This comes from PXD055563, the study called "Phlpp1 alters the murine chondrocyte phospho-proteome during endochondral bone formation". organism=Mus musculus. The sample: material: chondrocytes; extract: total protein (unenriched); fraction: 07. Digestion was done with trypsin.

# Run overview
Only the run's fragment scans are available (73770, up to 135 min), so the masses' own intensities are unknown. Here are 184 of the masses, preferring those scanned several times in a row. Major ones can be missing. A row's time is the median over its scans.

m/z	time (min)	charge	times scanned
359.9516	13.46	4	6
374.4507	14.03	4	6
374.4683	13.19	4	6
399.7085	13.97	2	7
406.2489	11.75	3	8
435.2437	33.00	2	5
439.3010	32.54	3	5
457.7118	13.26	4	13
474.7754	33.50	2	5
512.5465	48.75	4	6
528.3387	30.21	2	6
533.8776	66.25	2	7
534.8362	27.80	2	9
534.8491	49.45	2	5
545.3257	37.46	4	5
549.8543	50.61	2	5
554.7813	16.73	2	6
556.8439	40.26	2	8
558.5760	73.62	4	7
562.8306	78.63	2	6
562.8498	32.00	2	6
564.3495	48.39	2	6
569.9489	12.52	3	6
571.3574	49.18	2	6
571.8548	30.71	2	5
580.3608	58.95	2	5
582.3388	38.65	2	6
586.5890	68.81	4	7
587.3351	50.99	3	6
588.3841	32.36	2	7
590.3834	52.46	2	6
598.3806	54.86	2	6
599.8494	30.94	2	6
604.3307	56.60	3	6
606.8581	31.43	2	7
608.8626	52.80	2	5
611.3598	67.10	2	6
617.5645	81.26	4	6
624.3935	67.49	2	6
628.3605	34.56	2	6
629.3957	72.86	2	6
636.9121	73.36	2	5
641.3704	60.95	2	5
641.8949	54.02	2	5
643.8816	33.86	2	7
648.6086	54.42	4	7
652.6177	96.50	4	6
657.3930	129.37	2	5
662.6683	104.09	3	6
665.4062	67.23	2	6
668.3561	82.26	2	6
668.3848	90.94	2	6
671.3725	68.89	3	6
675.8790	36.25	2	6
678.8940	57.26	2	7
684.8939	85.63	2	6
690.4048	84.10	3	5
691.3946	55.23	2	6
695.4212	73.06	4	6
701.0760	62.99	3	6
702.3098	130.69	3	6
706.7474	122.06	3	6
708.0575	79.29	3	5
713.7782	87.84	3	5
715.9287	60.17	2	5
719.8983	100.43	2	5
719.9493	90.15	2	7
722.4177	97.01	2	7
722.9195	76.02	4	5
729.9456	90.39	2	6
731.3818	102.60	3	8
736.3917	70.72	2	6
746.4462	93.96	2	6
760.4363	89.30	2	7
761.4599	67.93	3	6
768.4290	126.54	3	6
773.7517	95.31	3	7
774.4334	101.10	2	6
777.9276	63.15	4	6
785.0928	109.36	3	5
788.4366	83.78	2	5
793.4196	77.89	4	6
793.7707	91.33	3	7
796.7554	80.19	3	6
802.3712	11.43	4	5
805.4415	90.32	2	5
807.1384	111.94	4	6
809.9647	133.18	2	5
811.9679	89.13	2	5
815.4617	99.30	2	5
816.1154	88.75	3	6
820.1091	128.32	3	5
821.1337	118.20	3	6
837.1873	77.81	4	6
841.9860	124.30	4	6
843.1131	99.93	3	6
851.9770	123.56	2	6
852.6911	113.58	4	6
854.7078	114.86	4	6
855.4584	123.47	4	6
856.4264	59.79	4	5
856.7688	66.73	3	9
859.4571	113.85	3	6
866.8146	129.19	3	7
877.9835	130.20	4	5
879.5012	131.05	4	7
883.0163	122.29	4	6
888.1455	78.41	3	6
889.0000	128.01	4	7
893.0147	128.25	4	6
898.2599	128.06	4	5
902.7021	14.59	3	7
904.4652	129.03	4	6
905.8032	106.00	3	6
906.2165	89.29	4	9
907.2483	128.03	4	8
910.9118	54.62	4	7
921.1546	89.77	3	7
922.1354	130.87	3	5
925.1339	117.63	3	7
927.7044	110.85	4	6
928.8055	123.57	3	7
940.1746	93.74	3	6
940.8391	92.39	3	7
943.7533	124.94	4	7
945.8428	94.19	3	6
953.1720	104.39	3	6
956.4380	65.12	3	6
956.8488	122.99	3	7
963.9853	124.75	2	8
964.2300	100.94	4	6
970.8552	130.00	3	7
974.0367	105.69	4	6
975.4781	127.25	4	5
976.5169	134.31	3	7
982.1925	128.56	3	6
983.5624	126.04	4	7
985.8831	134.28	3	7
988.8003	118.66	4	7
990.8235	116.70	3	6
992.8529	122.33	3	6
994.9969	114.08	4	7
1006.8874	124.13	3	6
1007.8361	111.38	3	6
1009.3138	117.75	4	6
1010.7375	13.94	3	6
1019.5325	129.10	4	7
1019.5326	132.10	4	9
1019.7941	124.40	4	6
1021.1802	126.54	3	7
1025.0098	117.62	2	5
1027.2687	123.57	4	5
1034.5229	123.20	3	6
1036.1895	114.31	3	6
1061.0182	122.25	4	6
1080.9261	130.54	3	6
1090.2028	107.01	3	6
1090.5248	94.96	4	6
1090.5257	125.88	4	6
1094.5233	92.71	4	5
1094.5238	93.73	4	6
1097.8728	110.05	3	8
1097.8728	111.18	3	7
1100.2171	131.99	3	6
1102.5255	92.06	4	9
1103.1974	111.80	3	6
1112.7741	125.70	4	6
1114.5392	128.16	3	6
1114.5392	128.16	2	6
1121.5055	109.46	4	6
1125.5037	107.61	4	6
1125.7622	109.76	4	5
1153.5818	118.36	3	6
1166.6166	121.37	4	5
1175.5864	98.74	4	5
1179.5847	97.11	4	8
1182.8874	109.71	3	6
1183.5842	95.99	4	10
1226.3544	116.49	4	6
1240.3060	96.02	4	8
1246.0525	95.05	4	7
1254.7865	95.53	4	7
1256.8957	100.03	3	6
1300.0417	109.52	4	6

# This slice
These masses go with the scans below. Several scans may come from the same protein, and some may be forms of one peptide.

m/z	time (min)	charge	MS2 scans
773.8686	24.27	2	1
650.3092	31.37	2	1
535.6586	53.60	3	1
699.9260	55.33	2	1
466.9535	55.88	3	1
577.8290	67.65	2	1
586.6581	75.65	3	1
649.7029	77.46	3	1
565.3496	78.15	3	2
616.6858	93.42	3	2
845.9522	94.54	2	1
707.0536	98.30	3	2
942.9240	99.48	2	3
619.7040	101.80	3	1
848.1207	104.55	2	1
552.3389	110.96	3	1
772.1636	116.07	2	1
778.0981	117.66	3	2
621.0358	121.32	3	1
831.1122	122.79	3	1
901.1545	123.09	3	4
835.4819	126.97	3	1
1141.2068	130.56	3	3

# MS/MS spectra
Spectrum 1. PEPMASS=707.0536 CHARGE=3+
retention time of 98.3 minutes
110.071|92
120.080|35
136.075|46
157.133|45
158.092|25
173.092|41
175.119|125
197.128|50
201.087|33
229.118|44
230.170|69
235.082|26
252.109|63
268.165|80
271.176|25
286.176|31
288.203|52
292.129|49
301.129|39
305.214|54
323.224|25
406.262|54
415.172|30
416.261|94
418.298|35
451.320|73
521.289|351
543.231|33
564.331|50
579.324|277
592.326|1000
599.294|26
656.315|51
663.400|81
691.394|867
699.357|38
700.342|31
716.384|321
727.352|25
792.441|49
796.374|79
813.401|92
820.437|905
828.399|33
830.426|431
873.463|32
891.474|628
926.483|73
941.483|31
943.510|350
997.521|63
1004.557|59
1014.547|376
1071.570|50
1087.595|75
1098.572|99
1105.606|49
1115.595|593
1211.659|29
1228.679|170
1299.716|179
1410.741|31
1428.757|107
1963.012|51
Marked peaks: 175.12 is y1 +R; 288.20 is y2 +I; 416.26 is y3 +Q; 579.32 is y4 +Y; 716.38 is y5 +H; 830.43 is y6 +N; 943.51 is y7 +L; 1014.55 is y8 +A; 1115.60 is y9 +T; 1228.68 is y10 +L; 1299.72 is y11 +A; 1428.76 is y12 +E; 406.26 is b1 +[TMTpro]-T; 521.29 is b2 +D; 592.33 is b3 +A; 691.39 is b4 +V; 820.44 is b5 +E; 891.47 is b6 +A; 1004.56 is b7 +L; 1105.61 is b8 +T; 158.09 is y1-NH3; 271.18 is y2-NH3; 699.36 is y5-NH3; 813.40 is y6-NH3; 926.48 is y7-NH3; 997.52 is y8-NH3; 1098.57 is y9-NH3; 1211.66 is y10-NH3; 1410.74 is y12-H2O; 873.46 is b6-H2O; 1087.60 is b8-H2O; 564.33 is a3; 663.40 is a4; 792.44 is a5; 173.09 is int. TA; 201.09 is int. EA; 229.12 is int. VE; 252.11 is int. NH; 268.17 is int. ALT-H2O; 286.18 is int. ALT; 292.13 is int. YQ; 301.13 is int. HY; 415.17 is int. NHY; 543.23 is int. NHYQ; 110.07 is H immonium; 136.08 is Y immonium; 305.21 is tag ion
Top candidate: [TMTpro]-TDAVEALTALNHYQIR, probability 0.99
Source protein: Heterogeneous nuclear ribonucleoprotein L-like (Hnrnpll, Q921F4)

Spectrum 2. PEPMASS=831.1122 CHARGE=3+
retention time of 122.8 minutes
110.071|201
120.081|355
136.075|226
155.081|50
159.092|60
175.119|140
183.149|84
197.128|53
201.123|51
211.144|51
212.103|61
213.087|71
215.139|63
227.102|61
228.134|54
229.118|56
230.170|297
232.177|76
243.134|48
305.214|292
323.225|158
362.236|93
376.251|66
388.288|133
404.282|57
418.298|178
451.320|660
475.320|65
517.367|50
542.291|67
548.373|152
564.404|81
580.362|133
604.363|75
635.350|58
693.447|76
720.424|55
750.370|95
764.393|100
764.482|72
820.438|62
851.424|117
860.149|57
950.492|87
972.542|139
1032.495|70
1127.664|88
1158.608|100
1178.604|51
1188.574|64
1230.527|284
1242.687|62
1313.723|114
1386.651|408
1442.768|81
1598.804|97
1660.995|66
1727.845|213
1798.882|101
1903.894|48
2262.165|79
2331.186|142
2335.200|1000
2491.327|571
Marked peaks: 451.32 is y1 +K[TMTpro]; 580.36 is y2 +E; 693.45 is y3 +L; 764.48 is y4 +A; 1242.69 is y8; 1313.72 is y9 +A; 1442.77 is y10 +E; 362.24 is b1 +[TMTpro]-G; 475.32 is b2 +L; 635.35 is b3 +C[Carbamidomethyl]; 764.39 is b4 +E; 851.42 is b5 +S; 950.49 is b6 +V; 1178.60 is b8 +VE; 1386.65 is b10 +AD[Cation:Na]; 1598.80 is b12 +LV; 1727.85 is b13 +E; 1798.88 is b14 +A; 2491.33 is prec; 305.21 is tag ion
Top candidate: [TMTpro]-GLC[Carbamidomethyl]ESVVEADLVEALEK[TMTpro] + a sodium ion in place of a proton (+21.982 Da) (site open), probability 0.90
Source protein: Heterogeneous nuclear ribonucleoprotein L-like (Hnrnpll, Q921F4)

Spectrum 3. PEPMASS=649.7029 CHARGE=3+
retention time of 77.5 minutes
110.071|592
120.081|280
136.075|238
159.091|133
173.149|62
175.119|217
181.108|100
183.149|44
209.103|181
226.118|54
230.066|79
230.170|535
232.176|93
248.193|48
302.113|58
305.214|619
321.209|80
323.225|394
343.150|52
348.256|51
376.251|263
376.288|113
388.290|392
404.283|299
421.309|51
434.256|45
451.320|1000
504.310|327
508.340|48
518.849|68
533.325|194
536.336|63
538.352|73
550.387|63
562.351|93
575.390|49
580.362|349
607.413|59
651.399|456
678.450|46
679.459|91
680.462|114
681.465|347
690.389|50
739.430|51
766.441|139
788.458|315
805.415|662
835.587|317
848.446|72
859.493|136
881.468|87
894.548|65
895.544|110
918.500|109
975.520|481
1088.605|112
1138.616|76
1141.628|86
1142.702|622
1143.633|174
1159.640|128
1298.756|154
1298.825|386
Marked peaks: 451.32 is y1 +K[TMTpro]; 580.36 is y2 +E; 651.40 is y3 +A; 788.46 is y4 +H; 859.49 is y5 +A; 376.25 is b1 +[TMTpro]-A; 504.31 is b2 +Q; 690.39 is b3 +W; 805.42 is b4 +D; 918.50 is b5 +I; 975.52 is b6 +G; 1088.61 is b7 +I; 1159.64 is b8 +A; 562.35 is y2-H2O; 1141.63 is b8-H2O; 348.26 is a1; 181.11 is int. AH-CO; 209.10 is int. AH; 302.11 is int. WD; 110.07 is H immonium; 159.09 is W immonium; 305.21 is tag ion
Top candidate: [TMTpro]-AQWDIGIAHAEK[TMTpro], probability 0.99
Source protein: Histone-lysine N-methyltransferase NSD3 (Nsd3, Q6P2L6)

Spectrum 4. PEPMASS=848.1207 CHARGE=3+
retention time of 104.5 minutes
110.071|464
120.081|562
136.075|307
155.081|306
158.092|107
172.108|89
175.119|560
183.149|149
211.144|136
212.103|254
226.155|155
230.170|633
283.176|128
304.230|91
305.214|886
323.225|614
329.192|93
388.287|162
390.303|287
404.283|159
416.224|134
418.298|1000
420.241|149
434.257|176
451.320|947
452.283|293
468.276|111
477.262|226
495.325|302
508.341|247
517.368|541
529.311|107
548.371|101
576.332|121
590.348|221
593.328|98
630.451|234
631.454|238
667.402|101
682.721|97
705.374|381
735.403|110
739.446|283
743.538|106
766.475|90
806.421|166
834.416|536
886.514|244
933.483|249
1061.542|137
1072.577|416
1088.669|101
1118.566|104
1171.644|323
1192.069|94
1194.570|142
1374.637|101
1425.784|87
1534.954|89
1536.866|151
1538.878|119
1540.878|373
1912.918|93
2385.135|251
Marked peaks: 175.12 is y1 +R; 329.19 is y3 +PG; 416.22 is y4 +S; 529.31 is y5 +I; 739.45 is y7 +PI; 886.51 is y8 +F; 1072.58 is y10 +GE; 1171.64 is y11 +V; 477.26 is b2 +[TMTpro]-GD; 576.33 is b3 +V; 705.37 is b4 +E; 834.42 is b5 +E; 933.48 is b6 +V; 1061.54 is b7 +Q; 1118.57 is b8 +G; 158.09 is y1-NH3; 806.42 is a5; 212.10 is int. GPG; 120.08 is F immonium; 305.21 is tag ion
Top candidate: [TMTpro]-GDVEEVQGPGVVGEFPIISPGR, probability 0.98
Source protein: F-box only protein 3 (Fbxo3, Q9DC63)

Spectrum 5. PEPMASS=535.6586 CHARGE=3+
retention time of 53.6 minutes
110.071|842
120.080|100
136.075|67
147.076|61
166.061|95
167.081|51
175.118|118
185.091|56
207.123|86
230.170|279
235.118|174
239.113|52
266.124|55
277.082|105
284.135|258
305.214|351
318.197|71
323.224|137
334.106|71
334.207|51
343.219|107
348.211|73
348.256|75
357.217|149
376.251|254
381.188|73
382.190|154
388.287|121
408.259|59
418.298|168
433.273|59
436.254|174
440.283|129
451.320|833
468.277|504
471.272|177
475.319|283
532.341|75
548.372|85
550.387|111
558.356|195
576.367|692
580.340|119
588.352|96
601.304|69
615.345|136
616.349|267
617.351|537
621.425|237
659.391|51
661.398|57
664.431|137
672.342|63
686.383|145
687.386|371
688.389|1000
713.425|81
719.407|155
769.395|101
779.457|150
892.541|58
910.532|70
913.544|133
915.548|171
Marked peaks: 451.32 is y1 +K[TMTpro]; 550.39 is y2 +V; 664.43 is y3 +N; 779.46 is y4 +N[Deamidated]; 892.54 is y5 +L; 376.25 is b1 +[TMTpro]-A; 475.32 is b2 +V; 576.37 is b3 +T; 713.43 is b4 +H; 357.22 is b4(2+); 471.27 is b6(2+) +LN[Deamidated]; 558.36 is b3-H2O; 348.21 is b4-H2O(2+); 348.26 is a1; 548.37 is a3; 110.07 is H immonium; 305.21 is tag ion
Top candidate: [TMTpro]-AVTHLN[Deamidated]NVK[TMTpro], probability 0.99
Source protein: Heterogeneous nuclear ribonucleoprotein L-like (Hnrnpll, Q921F4)

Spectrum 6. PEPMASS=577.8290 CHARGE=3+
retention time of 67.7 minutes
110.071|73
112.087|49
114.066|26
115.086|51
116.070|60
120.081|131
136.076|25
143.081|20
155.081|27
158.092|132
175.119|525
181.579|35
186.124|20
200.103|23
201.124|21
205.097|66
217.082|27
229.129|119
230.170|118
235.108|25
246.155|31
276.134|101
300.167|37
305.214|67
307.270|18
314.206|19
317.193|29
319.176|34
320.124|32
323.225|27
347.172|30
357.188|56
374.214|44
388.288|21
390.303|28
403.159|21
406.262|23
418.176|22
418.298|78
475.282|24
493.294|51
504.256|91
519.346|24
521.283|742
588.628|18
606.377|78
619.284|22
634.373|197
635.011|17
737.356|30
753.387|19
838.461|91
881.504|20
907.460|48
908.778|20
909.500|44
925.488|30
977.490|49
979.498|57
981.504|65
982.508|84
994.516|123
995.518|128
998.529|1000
Marked peaks: no ion series assigned
Top candidate: no reliable match

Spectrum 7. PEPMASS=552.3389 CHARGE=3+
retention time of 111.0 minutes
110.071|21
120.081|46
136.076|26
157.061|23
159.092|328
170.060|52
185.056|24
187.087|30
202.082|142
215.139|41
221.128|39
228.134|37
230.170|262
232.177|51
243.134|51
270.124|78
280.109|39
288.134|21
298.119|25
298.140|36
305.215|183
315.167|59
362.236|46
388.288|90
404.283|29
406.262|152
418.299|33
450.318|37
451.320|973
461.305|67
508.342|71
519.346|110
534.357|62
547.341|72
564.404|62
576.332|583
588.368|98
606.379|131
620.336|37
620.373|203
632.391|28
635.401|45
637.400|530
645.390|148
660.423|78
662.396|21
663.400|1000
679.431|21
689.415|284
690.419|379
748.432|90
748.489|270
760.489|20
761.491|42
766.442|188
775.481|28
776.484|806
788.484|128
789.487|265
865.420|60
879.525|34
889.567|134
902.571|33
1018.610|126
Marked peaks: 451.32 is y1 +K[TMTpro]; 637.40 is y2 +W; 766.44 is y3 +E; 879.53 is y4 +L; 406.26 is b1 +[TMTpro]-T; 519.35 is b2 +L; 606.38 is b3 +S; 663.40 is b4 +G; 776.48 is b5 +L; 889.57 is b6 +L; 1018.61 is b7 +E; 620.37 is y2-NH3; 748.43 is y3-H2O; 588.37 is b3-H2O; 645.39 is b4-H2O; 635.40 is a4; 748.49 is a5; 215.14 is int. LE-CO; 243.13 is int. LE; 159.09 is W immonium; 305.22 is tag ion
Top candidate: [TMTpro]-TLSGLLEWK[TMTpro], probability 0.99
Source protein: Heterogeneous nuclear ribonucleoprotein L-like (Hnrnpll, Q921F4)

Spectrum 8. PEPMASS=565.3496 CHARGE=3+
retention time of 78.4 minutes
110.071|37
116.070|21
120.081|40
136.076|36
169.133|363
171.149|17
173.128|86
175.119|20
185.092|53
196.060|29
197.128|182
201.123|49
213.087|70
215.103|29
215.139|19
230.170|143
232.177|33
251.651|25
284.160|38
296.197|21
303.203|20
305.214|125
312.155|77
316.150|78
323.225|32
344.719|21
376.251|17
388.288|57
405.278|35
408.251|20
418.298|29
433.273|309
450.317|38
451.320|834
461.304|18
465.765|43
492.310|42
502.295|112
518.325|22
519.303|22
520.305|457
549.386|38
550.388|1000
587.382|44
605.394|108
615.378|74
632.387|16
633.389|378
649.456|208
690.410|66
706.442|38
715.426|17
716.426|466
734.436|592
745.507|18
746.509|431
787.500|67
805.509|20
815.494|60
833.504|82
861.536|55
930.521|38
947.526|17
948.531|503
Marked peaks: 451.32 is y1 +K[TMTpro]; 550.39 is y2 +V; 649.46 is y3 +V; 746.51 is y4 +P; 861.54 is y5 +D; 433.27 is b1 +[TMTpro]-Q; 520.31 is b2 +S; 633.39 is b3 +L; 734.44 is b4 +T; 833.50 is b5 +V; 948.53 is b6 +D; 502.30 is b2-H2O; 615.38 is b3-H2O; 716.43 is b4-H2O; 815.49 is b5-H2O; 930.52 is b6-H2O; 405.28 is a1; 492.31 is a2; 605.39 is a3; 706.44 is a4; 805.51 is a5; 169.13 is int. PV-CO; 173.13 is int. SL-CO; 185.09 is int. DP-CO; 197.13 is int. PV; 201.12 is int. SL; 213.09 is int. DP; 215.10 is int. VD; 215.14 is int. LT; 296.20 is int. PVV; 312.16 is int. VDP; 316.15 is int. TVD; 305.21 is tag ion
Top candidate: [TMTpro]-QSLTVDPVVK[TMTpro], probability 0.99
Source protein: Heat shock 70 kDa protein 4 (Hspa4, Q61316)

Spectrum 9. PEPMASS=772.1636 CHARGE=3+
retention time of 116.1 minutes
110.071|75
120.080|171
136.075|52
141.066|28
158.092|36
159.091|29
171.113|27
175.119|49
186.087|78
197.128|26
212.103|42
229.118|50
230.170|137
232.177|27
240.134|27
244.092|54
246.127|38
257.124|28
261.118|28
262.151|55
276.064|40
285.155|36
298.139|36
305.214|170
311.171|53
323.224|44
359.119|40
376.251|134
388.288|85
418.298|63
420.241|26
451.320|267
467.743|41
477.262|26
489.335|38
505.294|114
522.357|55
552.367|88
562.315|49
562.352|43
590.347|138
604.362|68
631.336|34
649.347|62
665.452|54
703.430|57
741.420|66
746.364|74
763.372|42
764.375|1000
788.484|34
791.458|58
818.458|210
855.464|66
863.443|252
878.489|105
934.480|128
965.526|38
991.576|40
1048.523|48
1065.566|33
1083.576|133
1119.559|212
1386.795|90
Marked peaks: no ion series assigned
Top candidate: unknown
Part of the spectrum fits: [TMTpro]-DGIIDFTSGSELLITK[TMTpro] [z=3] - 451.32 is y1; 477.26 is b2; 552.37 is y2; 590.35 is b3; 665.45 is y3; 703.43 is b4; 818.46 is b5; 965.53 is b6

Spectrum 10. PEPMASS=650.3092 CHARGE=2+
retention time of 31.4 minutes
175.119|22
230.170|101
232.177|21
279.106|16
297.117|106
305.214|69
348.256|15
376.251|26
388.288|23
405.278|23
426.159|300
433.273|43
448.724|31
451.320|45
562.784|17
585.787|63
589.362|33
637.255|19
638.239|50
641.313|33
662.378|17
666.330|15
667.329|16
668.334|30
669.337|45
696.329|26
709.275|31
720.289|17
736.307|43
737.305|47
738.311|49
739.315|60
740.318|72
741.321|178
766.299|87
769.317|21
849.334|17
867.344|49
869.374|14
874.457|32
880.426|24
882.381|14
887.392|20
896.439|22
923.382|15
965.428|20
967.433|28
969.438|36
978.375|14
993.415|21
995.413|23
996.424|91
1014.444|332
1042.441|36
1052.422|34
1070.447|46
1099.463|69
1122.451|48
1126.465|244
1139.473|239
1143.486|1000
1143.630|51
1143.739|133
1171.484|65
Marked peaks: 426.16 is y4; 638.24 is y6 +PD; 709.28 is y7 +A; 766.30 is y8 +G; 867.34 is y9 +T; 433.27 is b1 +[TMTpro]-Q; 662.38 is b4 +TGA; 874.46 is b6 +PD; 849.33 is y9-H2O; 405.28 is a1; 305.21 is tag ion
Top candidate: [TMTpro]-QTGAPDAGQE plus a sodium ion in place of a proton (+21.982 Da), site not determined, probability 0.90
Source protein: T-complex protein 1 subunit gamma (Cct3, P80318)

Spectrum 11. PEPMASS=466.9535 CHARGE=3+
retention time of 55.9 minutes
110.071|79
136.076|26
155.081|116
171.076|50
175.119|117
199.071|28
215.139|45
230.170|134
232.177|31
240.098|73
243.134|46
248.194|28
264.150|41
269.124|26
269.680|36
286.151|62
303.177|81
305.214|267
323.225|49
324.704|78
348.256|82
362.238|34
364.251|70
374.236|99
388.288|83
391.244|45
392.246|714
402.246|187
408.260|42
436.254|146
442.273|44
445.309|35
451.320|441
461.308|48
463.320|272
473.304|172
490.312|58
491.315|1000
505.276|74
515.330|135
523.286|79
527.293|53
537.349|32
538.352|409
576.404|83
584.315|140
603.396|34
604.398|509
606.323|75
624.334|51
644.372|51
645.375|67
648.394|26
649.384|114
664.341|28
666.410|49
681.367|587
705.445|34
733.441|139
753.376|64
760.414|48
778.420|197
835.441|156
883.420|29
Marked peaks: 451.32 is y1 +K[TMTpro]; 538.35 is y2 +S; 269.68 is y2(2+); 666.41 is y3 +Q; 392.25 is b1 +[TMTpro]-S; 491.32 is b2 +V; 604.40 is b3 +L; 733.44 is b4 +E; 648.39 is y3-H2O; 649.38 is y3-NH3; 324.70 is y3-H2O(2+); 778.42 is y4-NH3; 473.30 is b2-H2O; 364.25 is a1; 463.32 is a2; 576.40 is a3; 705.45 is a4; 215.14 is int. LE-CO; 243.13 is int. LE; 305.21 is tag ion
Top candidate: [TMTpro]-SVLEQSK[TMTpro], probability 0.99
Source protein: Heat shock 70 kDa protein 4 (Hspa4, Q61316)

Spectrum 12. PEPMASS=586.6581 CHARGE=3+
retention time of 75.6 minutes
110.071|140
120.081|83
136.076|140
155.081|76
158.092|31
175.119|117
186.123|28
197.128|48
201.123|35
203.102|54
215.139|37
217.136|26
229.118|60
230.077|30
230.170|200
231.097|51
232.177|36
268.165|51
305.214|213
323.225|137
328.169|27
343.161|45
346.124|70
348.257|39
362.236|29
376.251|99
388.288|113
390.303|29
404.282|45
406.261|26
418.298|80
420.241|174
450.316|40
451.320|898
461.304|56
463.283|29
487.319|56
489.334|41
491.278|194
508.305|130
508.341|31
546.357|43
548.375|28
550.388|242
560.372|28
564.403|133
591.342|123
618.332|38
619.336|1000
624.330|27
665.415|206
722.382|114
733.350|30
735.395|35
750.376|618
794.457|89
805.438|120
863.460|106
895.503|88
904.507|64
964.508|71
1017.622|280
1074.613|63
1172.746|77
Marked peaks: 451.32 is y1 +K[TMTpro]; 550.39 is y2 +V; 665.42 is y3 +D; 794.46 is y4 +E; 895.50 is y5 +T; 420.24 is b1 +[TMTpro]-D; 491.28 is b2 +A; 619.34 is b3 +Q; 750.38 is b4 +M; 863.46 is b5 +L; 964.51 is b6 +T; 733.35 is b4-NH3; 463.28 is a2; 591.34 is a3; 722.38 is a4; 197.13 is int. LT-H2O; 203.10 is int. TE-CO; 215.14 is int. LT; 231.10 is int. TE; 346.12 is int. TED; 305.21 is tag ion
Top candidate: [TMTpro]-DAQMLTEDVK[TMTpro], probability 0.99
Source protein: Transcription elongation factor SPT6 (Supt6h, Q62383)

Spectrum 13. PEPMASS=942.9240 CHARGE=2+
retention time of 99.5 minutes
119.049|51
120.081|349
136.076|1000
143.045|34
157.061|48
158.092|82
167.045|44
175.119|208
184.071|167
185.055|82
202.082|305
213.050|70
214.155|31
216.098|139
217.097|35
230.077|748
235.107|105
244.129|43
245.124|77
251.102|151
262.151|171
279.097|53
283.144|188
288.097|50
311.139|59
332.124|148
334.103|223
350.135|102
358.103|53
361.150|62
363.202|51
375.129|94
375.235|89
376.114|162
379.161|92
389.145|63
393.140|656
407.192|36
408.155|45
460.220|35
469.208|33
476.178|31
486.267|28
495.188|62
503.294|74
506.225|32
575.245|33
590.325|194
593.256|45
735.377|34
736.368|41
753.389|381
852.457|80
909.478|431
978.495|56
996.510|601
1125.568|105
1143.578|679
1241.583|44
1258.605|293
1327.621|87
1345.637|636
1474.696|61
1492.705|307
Marked peaks: no ion series assigned
Top candidate: unknown

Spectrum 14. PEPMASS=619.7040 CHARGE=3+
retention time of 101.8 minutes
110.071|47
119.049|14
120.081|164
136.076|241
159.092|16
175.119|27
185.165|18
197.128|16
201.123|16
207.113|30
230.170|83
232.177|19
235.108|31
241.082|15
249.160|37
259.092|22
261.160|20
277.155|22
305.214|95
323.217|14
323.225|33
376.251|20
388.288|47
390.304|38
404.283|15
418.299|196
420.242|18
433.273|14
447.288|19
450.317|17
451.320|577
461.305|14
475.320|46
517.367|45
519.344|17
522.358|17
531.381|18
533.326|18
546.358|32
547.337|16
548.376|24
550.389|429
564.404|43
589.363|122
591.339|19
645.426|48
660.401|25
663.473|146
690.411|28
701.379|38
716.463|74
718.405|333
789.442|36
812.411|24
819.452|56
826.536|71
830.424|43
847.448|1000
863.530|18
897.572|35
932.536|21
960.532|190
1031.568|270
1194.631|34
Marked peaks: 451.32 is y1 +K[TMTpro]; 550.39 is y2 +V; 663.47 is y3 +L; 826.54 is y4 +Y; 897.57 is y5 +A; 418.30 is b1 +[TMTpro]-I; 475.32 is b2 +G; 589.36 is b3 +N; 718.41 is b4 +E; 847.45 is b5 +E; 960.53 is b6 +I; 1031.57 is b7 +A; 1194.63 is b8 +Y; 701.38 is b4-NH3; 830.42 is b5-NH3; 390.30 is a1; 690.41 is a4; 819.45 is a5; 932.54 is a6; 207.11 is int. AY-CO; 235.11 is int. AY; 241.08 is int. EE-H2O; 249.16 is int. YL-CO; 259.09 is int. EE; 277.16 is int. YL; 136.08 is Y immonium; 305.21 is tag ion
Top candidate: [TMTpro]-IGNEEIAYLVK[TMTpro], probability 0.99
Source protein: Replication factor C subunit 4 (Rfc4, Q99J62)

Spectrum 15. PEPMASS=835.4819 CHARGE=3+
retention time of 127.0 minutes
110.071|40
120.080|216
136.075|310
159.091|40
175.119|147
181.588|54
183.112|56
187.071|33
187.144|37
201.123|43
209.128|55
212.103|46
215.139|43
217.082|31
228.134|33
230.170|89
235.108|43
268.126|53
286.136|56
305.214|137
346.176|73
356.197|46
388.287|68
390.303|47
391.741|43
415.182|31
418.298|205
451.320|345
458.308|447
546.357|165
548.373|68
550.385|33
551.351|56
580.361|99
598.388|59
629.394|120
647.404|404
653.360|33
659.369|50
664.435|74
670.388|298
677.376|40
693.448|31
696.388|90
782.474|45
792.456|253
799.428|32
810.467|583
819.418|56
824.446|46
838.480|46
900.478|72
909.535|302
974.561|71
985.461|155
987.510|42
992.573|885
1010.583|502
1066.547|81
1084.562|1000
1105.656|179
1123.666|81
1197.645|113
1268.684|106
Marked peaks: 175.12 is y1 +R; 458.31 is y4 +GLL; 670.39 is y6 +PD; 799.43 is y7 +E; 900.48 is y8 +T; 987.51 is y9 +S; 1084.56 is y10 +P; 1197.65 is y11 +L; 1268.68 is y12 +A; 696.39 is y19(3+); 418.30 is b1 +[TMTpro]-L; 546.36 is b2 +Q; 647.40 is b3 +T; 810.47 is b4 +Y; 909.54 is b5 +V; 1010.58 is b6 +T; 1123.67 is b7 +L; 653.36 is y6-NH3; 1066.55 is y10-H2O; 629.39 is b3-H2O; 792.46 is b4-H2O; 992.57 is b6-H2O; 1105.66 is b7-H2O; 390.30 is a1; 782.47 is a4; 183.11 is int. VT-H2O; 187.14 is int. TL-CO; 201.12 is int. VT; 215.14 is int. TL; 415.18 is int. PSTE; 136.08 is Y immonium; 305.21 is tag ion
Top candidate: [TMTpro]-LQTYVTLLALPSTEPDGLLR, probability 0.99
Source protein: Protein phosphatase 1 regulatory subunit 21 (Ppp1r21, Q3TDD9)

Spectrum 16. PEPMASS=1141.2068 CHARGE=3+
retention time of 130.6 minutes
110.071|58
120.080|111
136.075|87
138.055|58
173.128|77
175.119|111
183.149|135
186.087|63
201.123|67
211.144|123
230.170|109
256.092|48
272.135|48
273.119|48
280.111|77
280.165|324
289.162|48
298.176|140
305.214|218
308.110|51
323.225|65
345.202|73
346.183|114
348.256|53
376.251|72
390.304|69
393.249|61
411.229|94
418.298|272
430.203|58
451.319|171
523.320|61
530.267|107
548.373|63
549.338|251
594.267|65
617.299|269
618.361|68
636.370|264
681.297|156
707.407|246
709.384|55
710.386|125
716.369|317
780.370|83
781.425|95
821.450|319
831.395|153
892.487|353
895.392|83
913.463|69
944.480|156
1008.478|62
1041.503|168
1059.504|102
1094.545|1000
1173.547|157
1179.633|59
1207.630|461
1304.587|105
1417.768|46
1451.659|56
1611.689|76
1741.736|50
Marked peaks: 175.12 is y1 +R; 289.16 is y2 +N; 594.27 is y5 +GTM[Oxidation]; 681.30 is y6 +S; 780.37 is y7 +V; 895.39 is y8 +D; 1008.48 is y9 +I; 418.30 is b1 +[TMTpro]-L; 549.34 is b2 +M; 636.37 is b3 +S; 707.41 is b4 +A; 821.45 is b5 +N; 892.49 is b6 +A; 1094.55 is b8 +SD; 1207.63 is b9 +L; 1417.77 is b11 +PL; 272.14 is y2-NH3; 530.27 is y5-CH4SO; 617.30 is y6-CH4SO; 716.37 is y7-CH4SO; 831.40 is y8-CH4SO; 944.48 is y9-CH4SO; 1059.50 is y10-CH4SO; 1173.55 is y11-CH4SO; 1304.59 is y12-CH4SO; 1451.66 is y13-CH4SO; 1611.69 is y14-CH4SO; 618.36 is b3-H2O; 390.30 is a1; 1179.63 is a9; 173.13 is int. LS-CO; 183.15 is int. LP-CO; 186.09 is int. AN; 201.12 is int. LS; 211.14 is int. LP; 273.12 is int. SAN; 280.17 is int. PLS-H2O; 298.18 is int. PLS; 120.08 is F immonium; 305.21 is tag ion
Top candidate: [TMTpro]-LMSANASDLPLSIEC[Carbamidomethyl]FMNDIDVSGTM[Oxidation]NR, probability 0.99
Source protein: Heat shock 70 kDa protein 4 (Hspa4, Q61316)

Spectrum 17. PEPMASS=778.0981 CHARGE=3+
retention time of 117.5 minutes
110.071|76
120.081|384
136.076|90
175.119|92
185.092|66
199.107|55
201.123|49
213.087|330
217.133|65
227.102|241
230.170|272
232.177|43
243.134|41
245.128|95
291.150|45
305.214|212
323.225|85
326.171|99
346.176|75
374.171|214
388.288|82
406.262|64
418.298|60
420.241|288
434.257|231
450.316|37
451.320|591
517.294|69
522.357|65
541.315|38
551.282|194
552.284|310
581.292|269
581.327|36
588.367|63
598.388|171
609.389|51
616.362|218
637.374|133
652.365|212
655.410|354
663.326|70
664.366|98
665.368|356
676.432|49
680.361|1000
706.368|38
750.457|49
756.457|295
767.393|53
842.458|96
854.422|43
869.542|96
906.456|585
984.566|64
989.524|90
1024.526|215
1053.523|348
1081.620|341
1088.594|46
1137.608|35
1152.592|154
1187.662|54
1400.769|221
Marked peaks: 451.32 is y1 +K[TMTpro]; 598.39 is y2 +F; 655.41 is y3 +G; 756.46 is y4 +T; 869.54 is y5 +L; 984.57 is y6 +D; 1081.62 is y7 +P; 541.32 is y7(2+); 434.26 is b1 +[TMTpro]-E; 581.29 is b2 +M[Oxidation]; 680.36 is b3 +V; 906.46 is b5 +PE; 1053.52 is b6 +F; 1152.59 is b7 +V; 517.29 is b2-CH4SO; 616.36 is b3-CH4SO; 842.46 is b5-CH4SO; 989.52 is b6-CH4SO; 1088.59 is b7-CH4SO; 1187.66 is b8-CH4SO; 406.26 is a1; 652.37 is a3; 185.09 is int. PD-CO; 199.11 is int. PE-CO; 213.09 is int. PD; 227.10 is int. PE; 326.17 is int. VPE; 374.17 is int. PEF; 120.08 is F immonium; 305.21 is tag ion
Top candidate: [TMTpro]-EM[Oxidation]VPEFVVPDLTGFK[TMTpro], probability 0.99
Source protein: Large ribosomal subunit protein mL41 (Mrpl41, Q9CQN7)

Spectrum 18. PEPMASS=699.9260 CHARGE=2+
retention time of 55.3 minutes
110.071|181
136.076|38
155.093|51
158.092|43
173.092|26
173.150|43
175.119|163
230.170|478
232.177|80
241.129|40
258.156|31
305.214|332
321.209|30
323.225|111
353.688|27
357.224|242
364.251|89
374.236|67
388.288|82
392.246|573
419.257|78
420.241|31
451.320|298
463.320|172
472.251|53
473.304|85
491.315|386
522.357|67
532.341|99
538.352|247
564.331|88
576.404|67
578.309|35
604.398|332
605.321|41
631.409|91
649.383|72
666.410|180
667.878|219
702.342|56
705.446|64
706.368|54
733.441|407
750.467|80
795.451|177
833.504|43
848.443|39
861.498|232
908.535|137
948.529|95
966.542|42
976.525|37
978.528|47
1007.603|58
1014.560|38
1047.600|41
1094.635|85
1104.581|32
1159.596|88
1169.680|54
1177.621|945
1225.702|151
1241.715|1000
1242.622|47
The same neutral mass as scan 11, in a different charge state. Recurring here: that scan's b1, b2, b3, b4, y1, y2 and y3.
Marked peaks: 451.32 is y1 +K[TMTpro]; 538.35 is y2 +S; 666.41 is y3 +Q; 795.45 is y4 +E; 908.54 is y5 +L; 1007.60 is y6 +V; 392.25 is b1 +[TMTpro]-S; 491.32 is b2 +V; 604.40 is b3 +L; 733.44 is b4 +E; 861.50 is b5 +Q; 948.53 is b6 +S; 649.38 is y3-NH3; 473.30 is b2-H2O; 364.25 is a1; 463.32 is a2; 576.40 is a3; 705.45 is a4; 833.50 is a5; 305.21 is tag ion
Top candidate: [TMTpro]-SVLEQSK[TMTpro], probability 0.99
Source protein: Heat shock 70 kDa protein 4 (Hspa4, Q61316)

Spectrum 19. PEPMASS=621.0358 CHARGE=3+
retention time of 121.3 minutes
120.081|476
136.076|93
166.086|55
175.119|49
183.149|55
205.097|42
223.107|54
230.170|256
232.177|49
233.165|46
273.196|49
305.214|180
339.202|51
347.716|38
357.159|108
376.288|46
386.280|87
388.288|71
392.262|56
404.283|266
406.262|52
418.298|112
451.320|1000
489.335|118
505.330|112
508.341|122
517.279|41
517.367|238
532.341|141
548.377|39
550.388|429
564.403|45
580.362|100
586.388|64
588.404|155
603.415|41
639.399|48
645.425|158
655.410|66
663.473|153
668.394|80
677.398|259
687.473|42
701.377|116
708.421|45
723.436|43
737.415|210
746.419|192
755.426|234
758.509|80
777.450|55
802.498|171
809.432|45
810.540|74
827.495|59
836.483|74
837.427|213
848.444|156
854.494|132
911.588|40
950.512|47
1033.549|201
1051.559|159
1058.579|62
Marked peaks: 451.32 is y1 +K[TMTpro]; 550.39 is y2 +V; 663.47 is y3 +L; 810.54 is y4 +F; 911.59 is y5 +T; 404.28 is b1 +[TMTpro]-V; 517.37 is b2 +L; 677.40 is b3 +C[Carbamidomethyl]; 837.43 is b4 +C[Carbamidomethyl]; 950.51 is b5 +L; 1051.56 is b6 +T; 1033.55 is b6-H2O; 376.29 is a1; 809.43 is a4; 120.08 is F immonium; 305.21 is tag ion
Top candidate: [TMTpro]-VLC[Carbamidomethyl]C[Carbamidomethyl]LTFLVK[TMTpro], probability 0.99
Source protein: Importin-4 (Ipo4, Q8VI75)

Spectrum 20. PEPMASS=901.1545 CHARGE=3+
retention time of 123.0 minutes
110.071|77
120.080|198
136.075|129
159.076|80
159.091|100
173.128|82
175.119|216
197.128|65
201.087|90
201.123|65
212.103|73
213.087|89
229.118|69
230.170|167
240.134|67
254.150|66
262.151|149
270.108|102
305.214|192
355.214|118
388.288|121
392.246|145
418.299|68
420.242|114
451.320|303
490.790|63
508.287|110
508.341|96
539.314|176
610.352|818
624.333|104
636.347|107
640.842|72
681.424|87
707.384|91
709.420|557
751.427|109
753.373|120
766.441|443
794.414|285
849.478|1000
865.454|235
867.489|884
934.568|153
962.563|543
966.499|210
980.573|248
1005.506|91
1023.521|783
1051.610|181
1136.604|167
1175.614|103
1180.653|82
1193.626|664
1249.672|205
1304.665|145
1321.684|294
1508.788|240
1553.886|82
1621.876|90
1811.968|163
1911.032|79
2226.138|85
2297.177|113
Marked peaks: 175.12 is y1 +R; 262.15 is y2 +S; 508.29 is y4 +FV; 636.35 is y5 +Q; 707.38 is y6 +A; 794.41 is y7 +S; 865.45 is y8 +A; 966.50 is y9 +T; 1023.52 is y10 +G; 1136.60 is y11 +L; 1193.63 is y12 +G; 1321.68 is y13 +Q; 392.25 is b1 +[TMTpro]-S; 539.31 is b2 +F; 610.35 is b3 +A; 709.42 is b4 +V; 766.44 is b5 +G; 867.49 is b6 +T; 980.57 is b7 +L; 1051.61 is b8 +A; 1180.65 is b9 +E; 1005.51 is y10-H2O; 1175.61 is y12-H2O; 1304.67 is y13-NH3; 849.48 is b6-H2O; 962.56 is b7-H2O; 1249.67 is b10-H2O; 681.42 is a4; 159.08 is int. GT; 173.13 is int. SI-CO; 201.09 is int. AE; 201.12 is int. SI; 120.08 is F immonium; 305.21 is tag ion
Top candidate: [TMTpro]-SFAVGTLAESIQGLGTASAQFVSR, probability 0.99
Source protein: Importin-4 (Ipo4, Q8VI75)

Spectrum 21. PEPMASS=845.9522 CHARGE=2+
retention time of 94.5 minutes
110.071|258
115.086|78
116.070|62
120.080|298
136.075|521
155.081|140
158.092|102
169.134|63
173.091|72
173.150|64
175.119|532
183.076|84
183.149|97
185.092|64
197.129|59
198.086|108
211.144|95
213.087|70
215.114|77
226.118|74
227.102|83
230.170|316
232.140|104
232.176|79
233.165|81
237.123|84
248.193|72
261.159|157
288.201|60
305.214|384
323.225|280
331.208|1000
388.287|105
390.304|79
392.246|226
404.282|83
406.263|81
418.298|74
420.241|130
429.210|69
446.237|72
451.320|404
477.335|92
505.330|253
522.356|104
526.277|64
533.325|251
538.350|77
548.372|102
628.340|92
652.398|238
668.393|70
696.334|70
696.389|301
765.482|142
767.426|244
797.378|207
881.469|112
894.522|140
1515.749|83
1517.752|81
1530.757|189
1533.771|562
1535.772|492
Marked peaks: 175.12 is y1 +R; 232.14 is y2 +G; 331.21 is y3 +V; 446.24 is y4 +D; 696.33 is y6 +YS; 797.38 is y7 +T; 392.25 is b1 +[TMTpro]-S; 505.33 is b2 +L; 652.40 is b3 +F; 765.48 is b4 +I; 894.52 is b5 +E; 158.09 is y1-NH3; 215.11 is y2-NH3; 429.21 is y4-NH3; 477.34 is a2; 120.08 is F immonium; 136.08 is Y immonium; 305.21 is tag ion
Top candidate: [TMTpro]-SLFIETYSDVGR, probability 0.99
Source protein: F-box only protein 3 (Fbxo3, Q9DC63)

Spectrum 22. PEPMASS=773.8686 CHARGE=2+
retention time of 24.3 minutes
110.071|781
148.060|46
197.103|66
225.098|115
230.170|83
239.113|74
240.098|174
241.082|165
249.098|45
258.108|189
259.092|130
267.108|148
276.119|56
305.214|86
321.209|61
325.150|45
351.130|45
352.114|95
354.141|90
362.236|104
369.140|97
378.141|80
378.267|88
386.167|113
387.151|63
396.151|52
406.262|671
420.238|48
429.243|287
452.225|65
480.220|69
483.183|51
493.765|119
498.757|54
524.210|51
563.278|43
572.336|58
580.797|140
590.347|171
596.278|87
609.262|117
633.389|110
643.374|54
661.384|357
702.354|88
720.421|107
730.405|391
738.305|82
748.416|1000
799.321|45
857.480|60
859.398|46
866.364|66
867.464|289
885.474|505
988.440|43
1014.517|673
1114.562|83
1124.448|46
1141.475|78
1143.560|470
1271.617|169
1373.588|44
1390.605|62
Marked peaks: 148.06 is y1 +E; 276.12 is y2 +Q; 799.32 is y6; 1141.48 is y10; 406.26 is b1 +[TMTpro]-T; 590.35 is b3 +PS; 661.38 is b4 +A; 748.42 is b5 +S; 885.47 is b6 +H; 1014.52 is b7 +E; 1143.56 is b8 +E; 1271.62 is b9 +Q; 258.11 is y2-H2O; 259.09 is y2-NH3; 386.17 is y3-H2O; 387.15 is y3-NH3; 1124.45 is y10-NH3; 572.34 is b3-H2O; 643.37 is b4-H2O; 730.41 is b5-H2O; 867.46 is b6-H2O; 498.76 is b7-H2O(2+); 563.28 is b8-H2O(2+); 378.27 is a1; 633.39 is a4; 720.42 is a5; 857.48 is a6; 197.10 is int. SH-CO; 225.10 is int. SH; 239.11 is int. HE-CO; 249.10 is int. HE-H2O; 267.11 is int. HE; 354.14 is int. SHE; 378.14 is int. HEE-H2O; 396.15 is int. HEE; 480.22 is int. PSASH; 483.18 is int. SHEE; 524.21 is int. HEEQ; 609.26 is int. PSASHE; 110.07 is H immonium; 305.21 is tag ion
Top candidate: [TMTpro]-TPSASHEEQQE, probability 0.99
Source protein: Small glutamine-rich tetratricopeptide repeat-containing protein alpha (Sgta, Q8BJU0)

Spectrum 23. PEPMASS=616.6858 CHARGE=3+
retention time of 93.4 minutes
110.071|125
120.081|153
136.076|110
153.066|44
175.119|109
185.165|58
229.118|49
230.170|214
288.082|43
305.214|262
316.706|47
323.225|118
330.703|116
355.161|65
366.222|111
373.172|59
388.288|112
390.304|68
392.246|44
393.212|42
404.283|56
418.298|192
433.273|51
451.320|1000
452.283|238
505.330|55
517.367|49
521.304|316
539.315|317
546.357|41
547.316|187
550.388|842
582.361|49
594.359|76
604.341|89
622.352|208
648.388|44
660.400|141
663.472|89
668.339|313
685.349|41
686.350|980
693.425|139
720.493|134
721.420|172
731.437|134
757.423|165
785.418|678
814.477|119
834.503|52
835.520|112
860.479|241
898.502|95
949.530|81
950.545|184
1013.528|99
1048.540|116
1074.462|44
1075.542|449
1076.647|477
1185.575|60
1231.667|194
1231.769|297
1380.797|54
Marked peaks: 451.32 is y1 +K[TMTpro]; 550.39 is y2 +V; 663.47 is y3 +I; 720.49 is y4 +G; 835.52 is y5 +N[Deamidated]; 950.55 is y6 +D; 452.28 is b1 +[TMTpro]-F; 539.32 is b2 +S; 686.35 is b3 +M[Oxidation]; 785.42 is b4 +V; 898.50 is b5 +I; 1013.53 is b6 +D; 1185.58 is b8 +N[Deamidated]G; 521.30 is b2-H2O; 622.35 is b3-CH4SO; 668.34 is b3-H2O; 721.42 is b4-CH4SO; 834.50 is b5-CH4SO; 949.53 is b6-CH4SO; 757.42 is a4; 229.12 is int. ID; 288.08 is int. DN[Deamidated]G; 120.08 is F immonium; 305.21 is tag ion
Top candidate: [TMTpro]-FSM[Oxidation]VIDN[Deamidated]GIVK[TMTpro], probability 0.99
Source protein: Peroxiredoxin-5, mitochondrial (Prdx5, P99029)

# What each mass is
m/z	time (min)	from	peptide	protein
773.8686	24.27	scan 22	[TMTpro]-TPSASHEEQQE	Sgta
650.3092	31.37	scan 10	[TMTpro]-QTGAPDAGQE, carrying a sodium ion in place of a proton (+21.982 Da) at an undetermined site	Cct3
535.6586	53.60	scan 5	[TMTpro]-AVTHLN[Deamidated]NVK[TMTpro]	Hnrnpll
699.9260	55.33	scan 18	[TMTpro]-SVLEQSK[TMTpro]	Hspa4
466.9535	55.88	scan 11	[TMTpro]-SVLEQSK[TMTpro]	Hspa4
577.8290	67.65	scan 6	not assigned	-
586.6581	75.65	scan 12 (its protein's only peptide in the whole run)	[TMTpro]-DAQMLTEDVK[TMTpro]	Supt6h (rests on one peptide)
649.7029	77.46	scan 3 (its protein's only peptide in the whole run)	[TMTpro]-AQWDIGIAHAEK[TMTpro]	Nsd3 (rests on one peptide)
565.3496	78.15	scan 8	[TMTpro]-QSLTVDPVVK[TMTpro]	Hspa4
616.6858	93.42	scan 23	[TMTpro]-FSM[Oxidation]VIDN[Deamidated]GIVK[TMTpro]	Prdx5
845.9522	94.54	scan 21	[TMTpro]-SLFIETYSDVGR	Fbxo3
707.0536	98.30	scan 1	[TMTpro]-TDAVEALTALNHYQIR	Hnrnpll
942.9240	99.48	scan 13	not assigned	-
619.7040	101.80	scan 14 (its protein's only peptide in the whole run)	[TMTpro]-IGNEEIAYLVK[TMTpro]	Rfc4 (rests on one peptide)
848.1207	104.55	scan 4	[TMTpro]-GDVEEVQGPGVVGEFPIISPGR	Fbxo3
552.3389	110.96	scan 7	[TMTpro]-TLSGLLEWK[TMTpro]	Hnrnpll
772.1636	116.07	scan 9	not assigned	-
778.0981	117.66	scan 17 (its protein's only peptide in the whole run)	[TMTpro]-EM[Oxidation]VPEFVVPDLTGFK[TMTpro]	Mrpl41 (rests on one peptide)
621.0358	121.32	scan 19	[TMTpro]-VLC[Carbamidomethyl]C[Carbamidomethyl]LTFLVK[TMTpro]	Ipo4
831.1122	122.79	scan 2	[TMTpro]-GLC[Carbamidomethyl]ESVVEADLVEALEK[TMTpro] and a sodium ion in place of a proton (+21.982 Da), position not fixed by the fragments	Hnrnpll
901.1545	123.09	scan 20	[TMTpro]-SFAVGTLAESIQGLGTASAQFVSR	Ipo4
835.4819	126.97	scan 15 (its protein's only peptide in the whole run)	[TMTpro]-LQTYVTLLALPSTEPDGLLR	Ppp1r21 (rests on one peptide)
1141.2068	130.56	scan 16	[TMTpro]-LMSANASDLPLSIEC[Carbamidomethyl]FMNDIDVSGTM[Oxidation]NR	Hspa4

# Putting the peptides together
- Scans 1, 2, 5 and 7: 4 peptides of Heterogeneous nuclear ribonucleoprotein L-like (Hnrnpll, Q921F4). These scans cover residues 131-147, 437-445, 545-553 and 556-571 of its 591 residues.
- Scans 4 and 21: 2 peptides of F-box only protein 3 (Fbxo3, Q9DC63). These scans cover residues 77-88 and 338-359 of its 480 residues.
- Scans 8, 11, 16 and 18: 3 peptides of Heat shock 70 kDa protein 4 (Hspa4, Q61316). These scans cover residues 276-303, 323-329 and 756-765 of its 841 residues.
- Scans 19 and 20: 2 peptides of Importin-4 (Ipo4, Q8VI75). These scans cover residues 267-276 and 877-900 of its 1082 residues.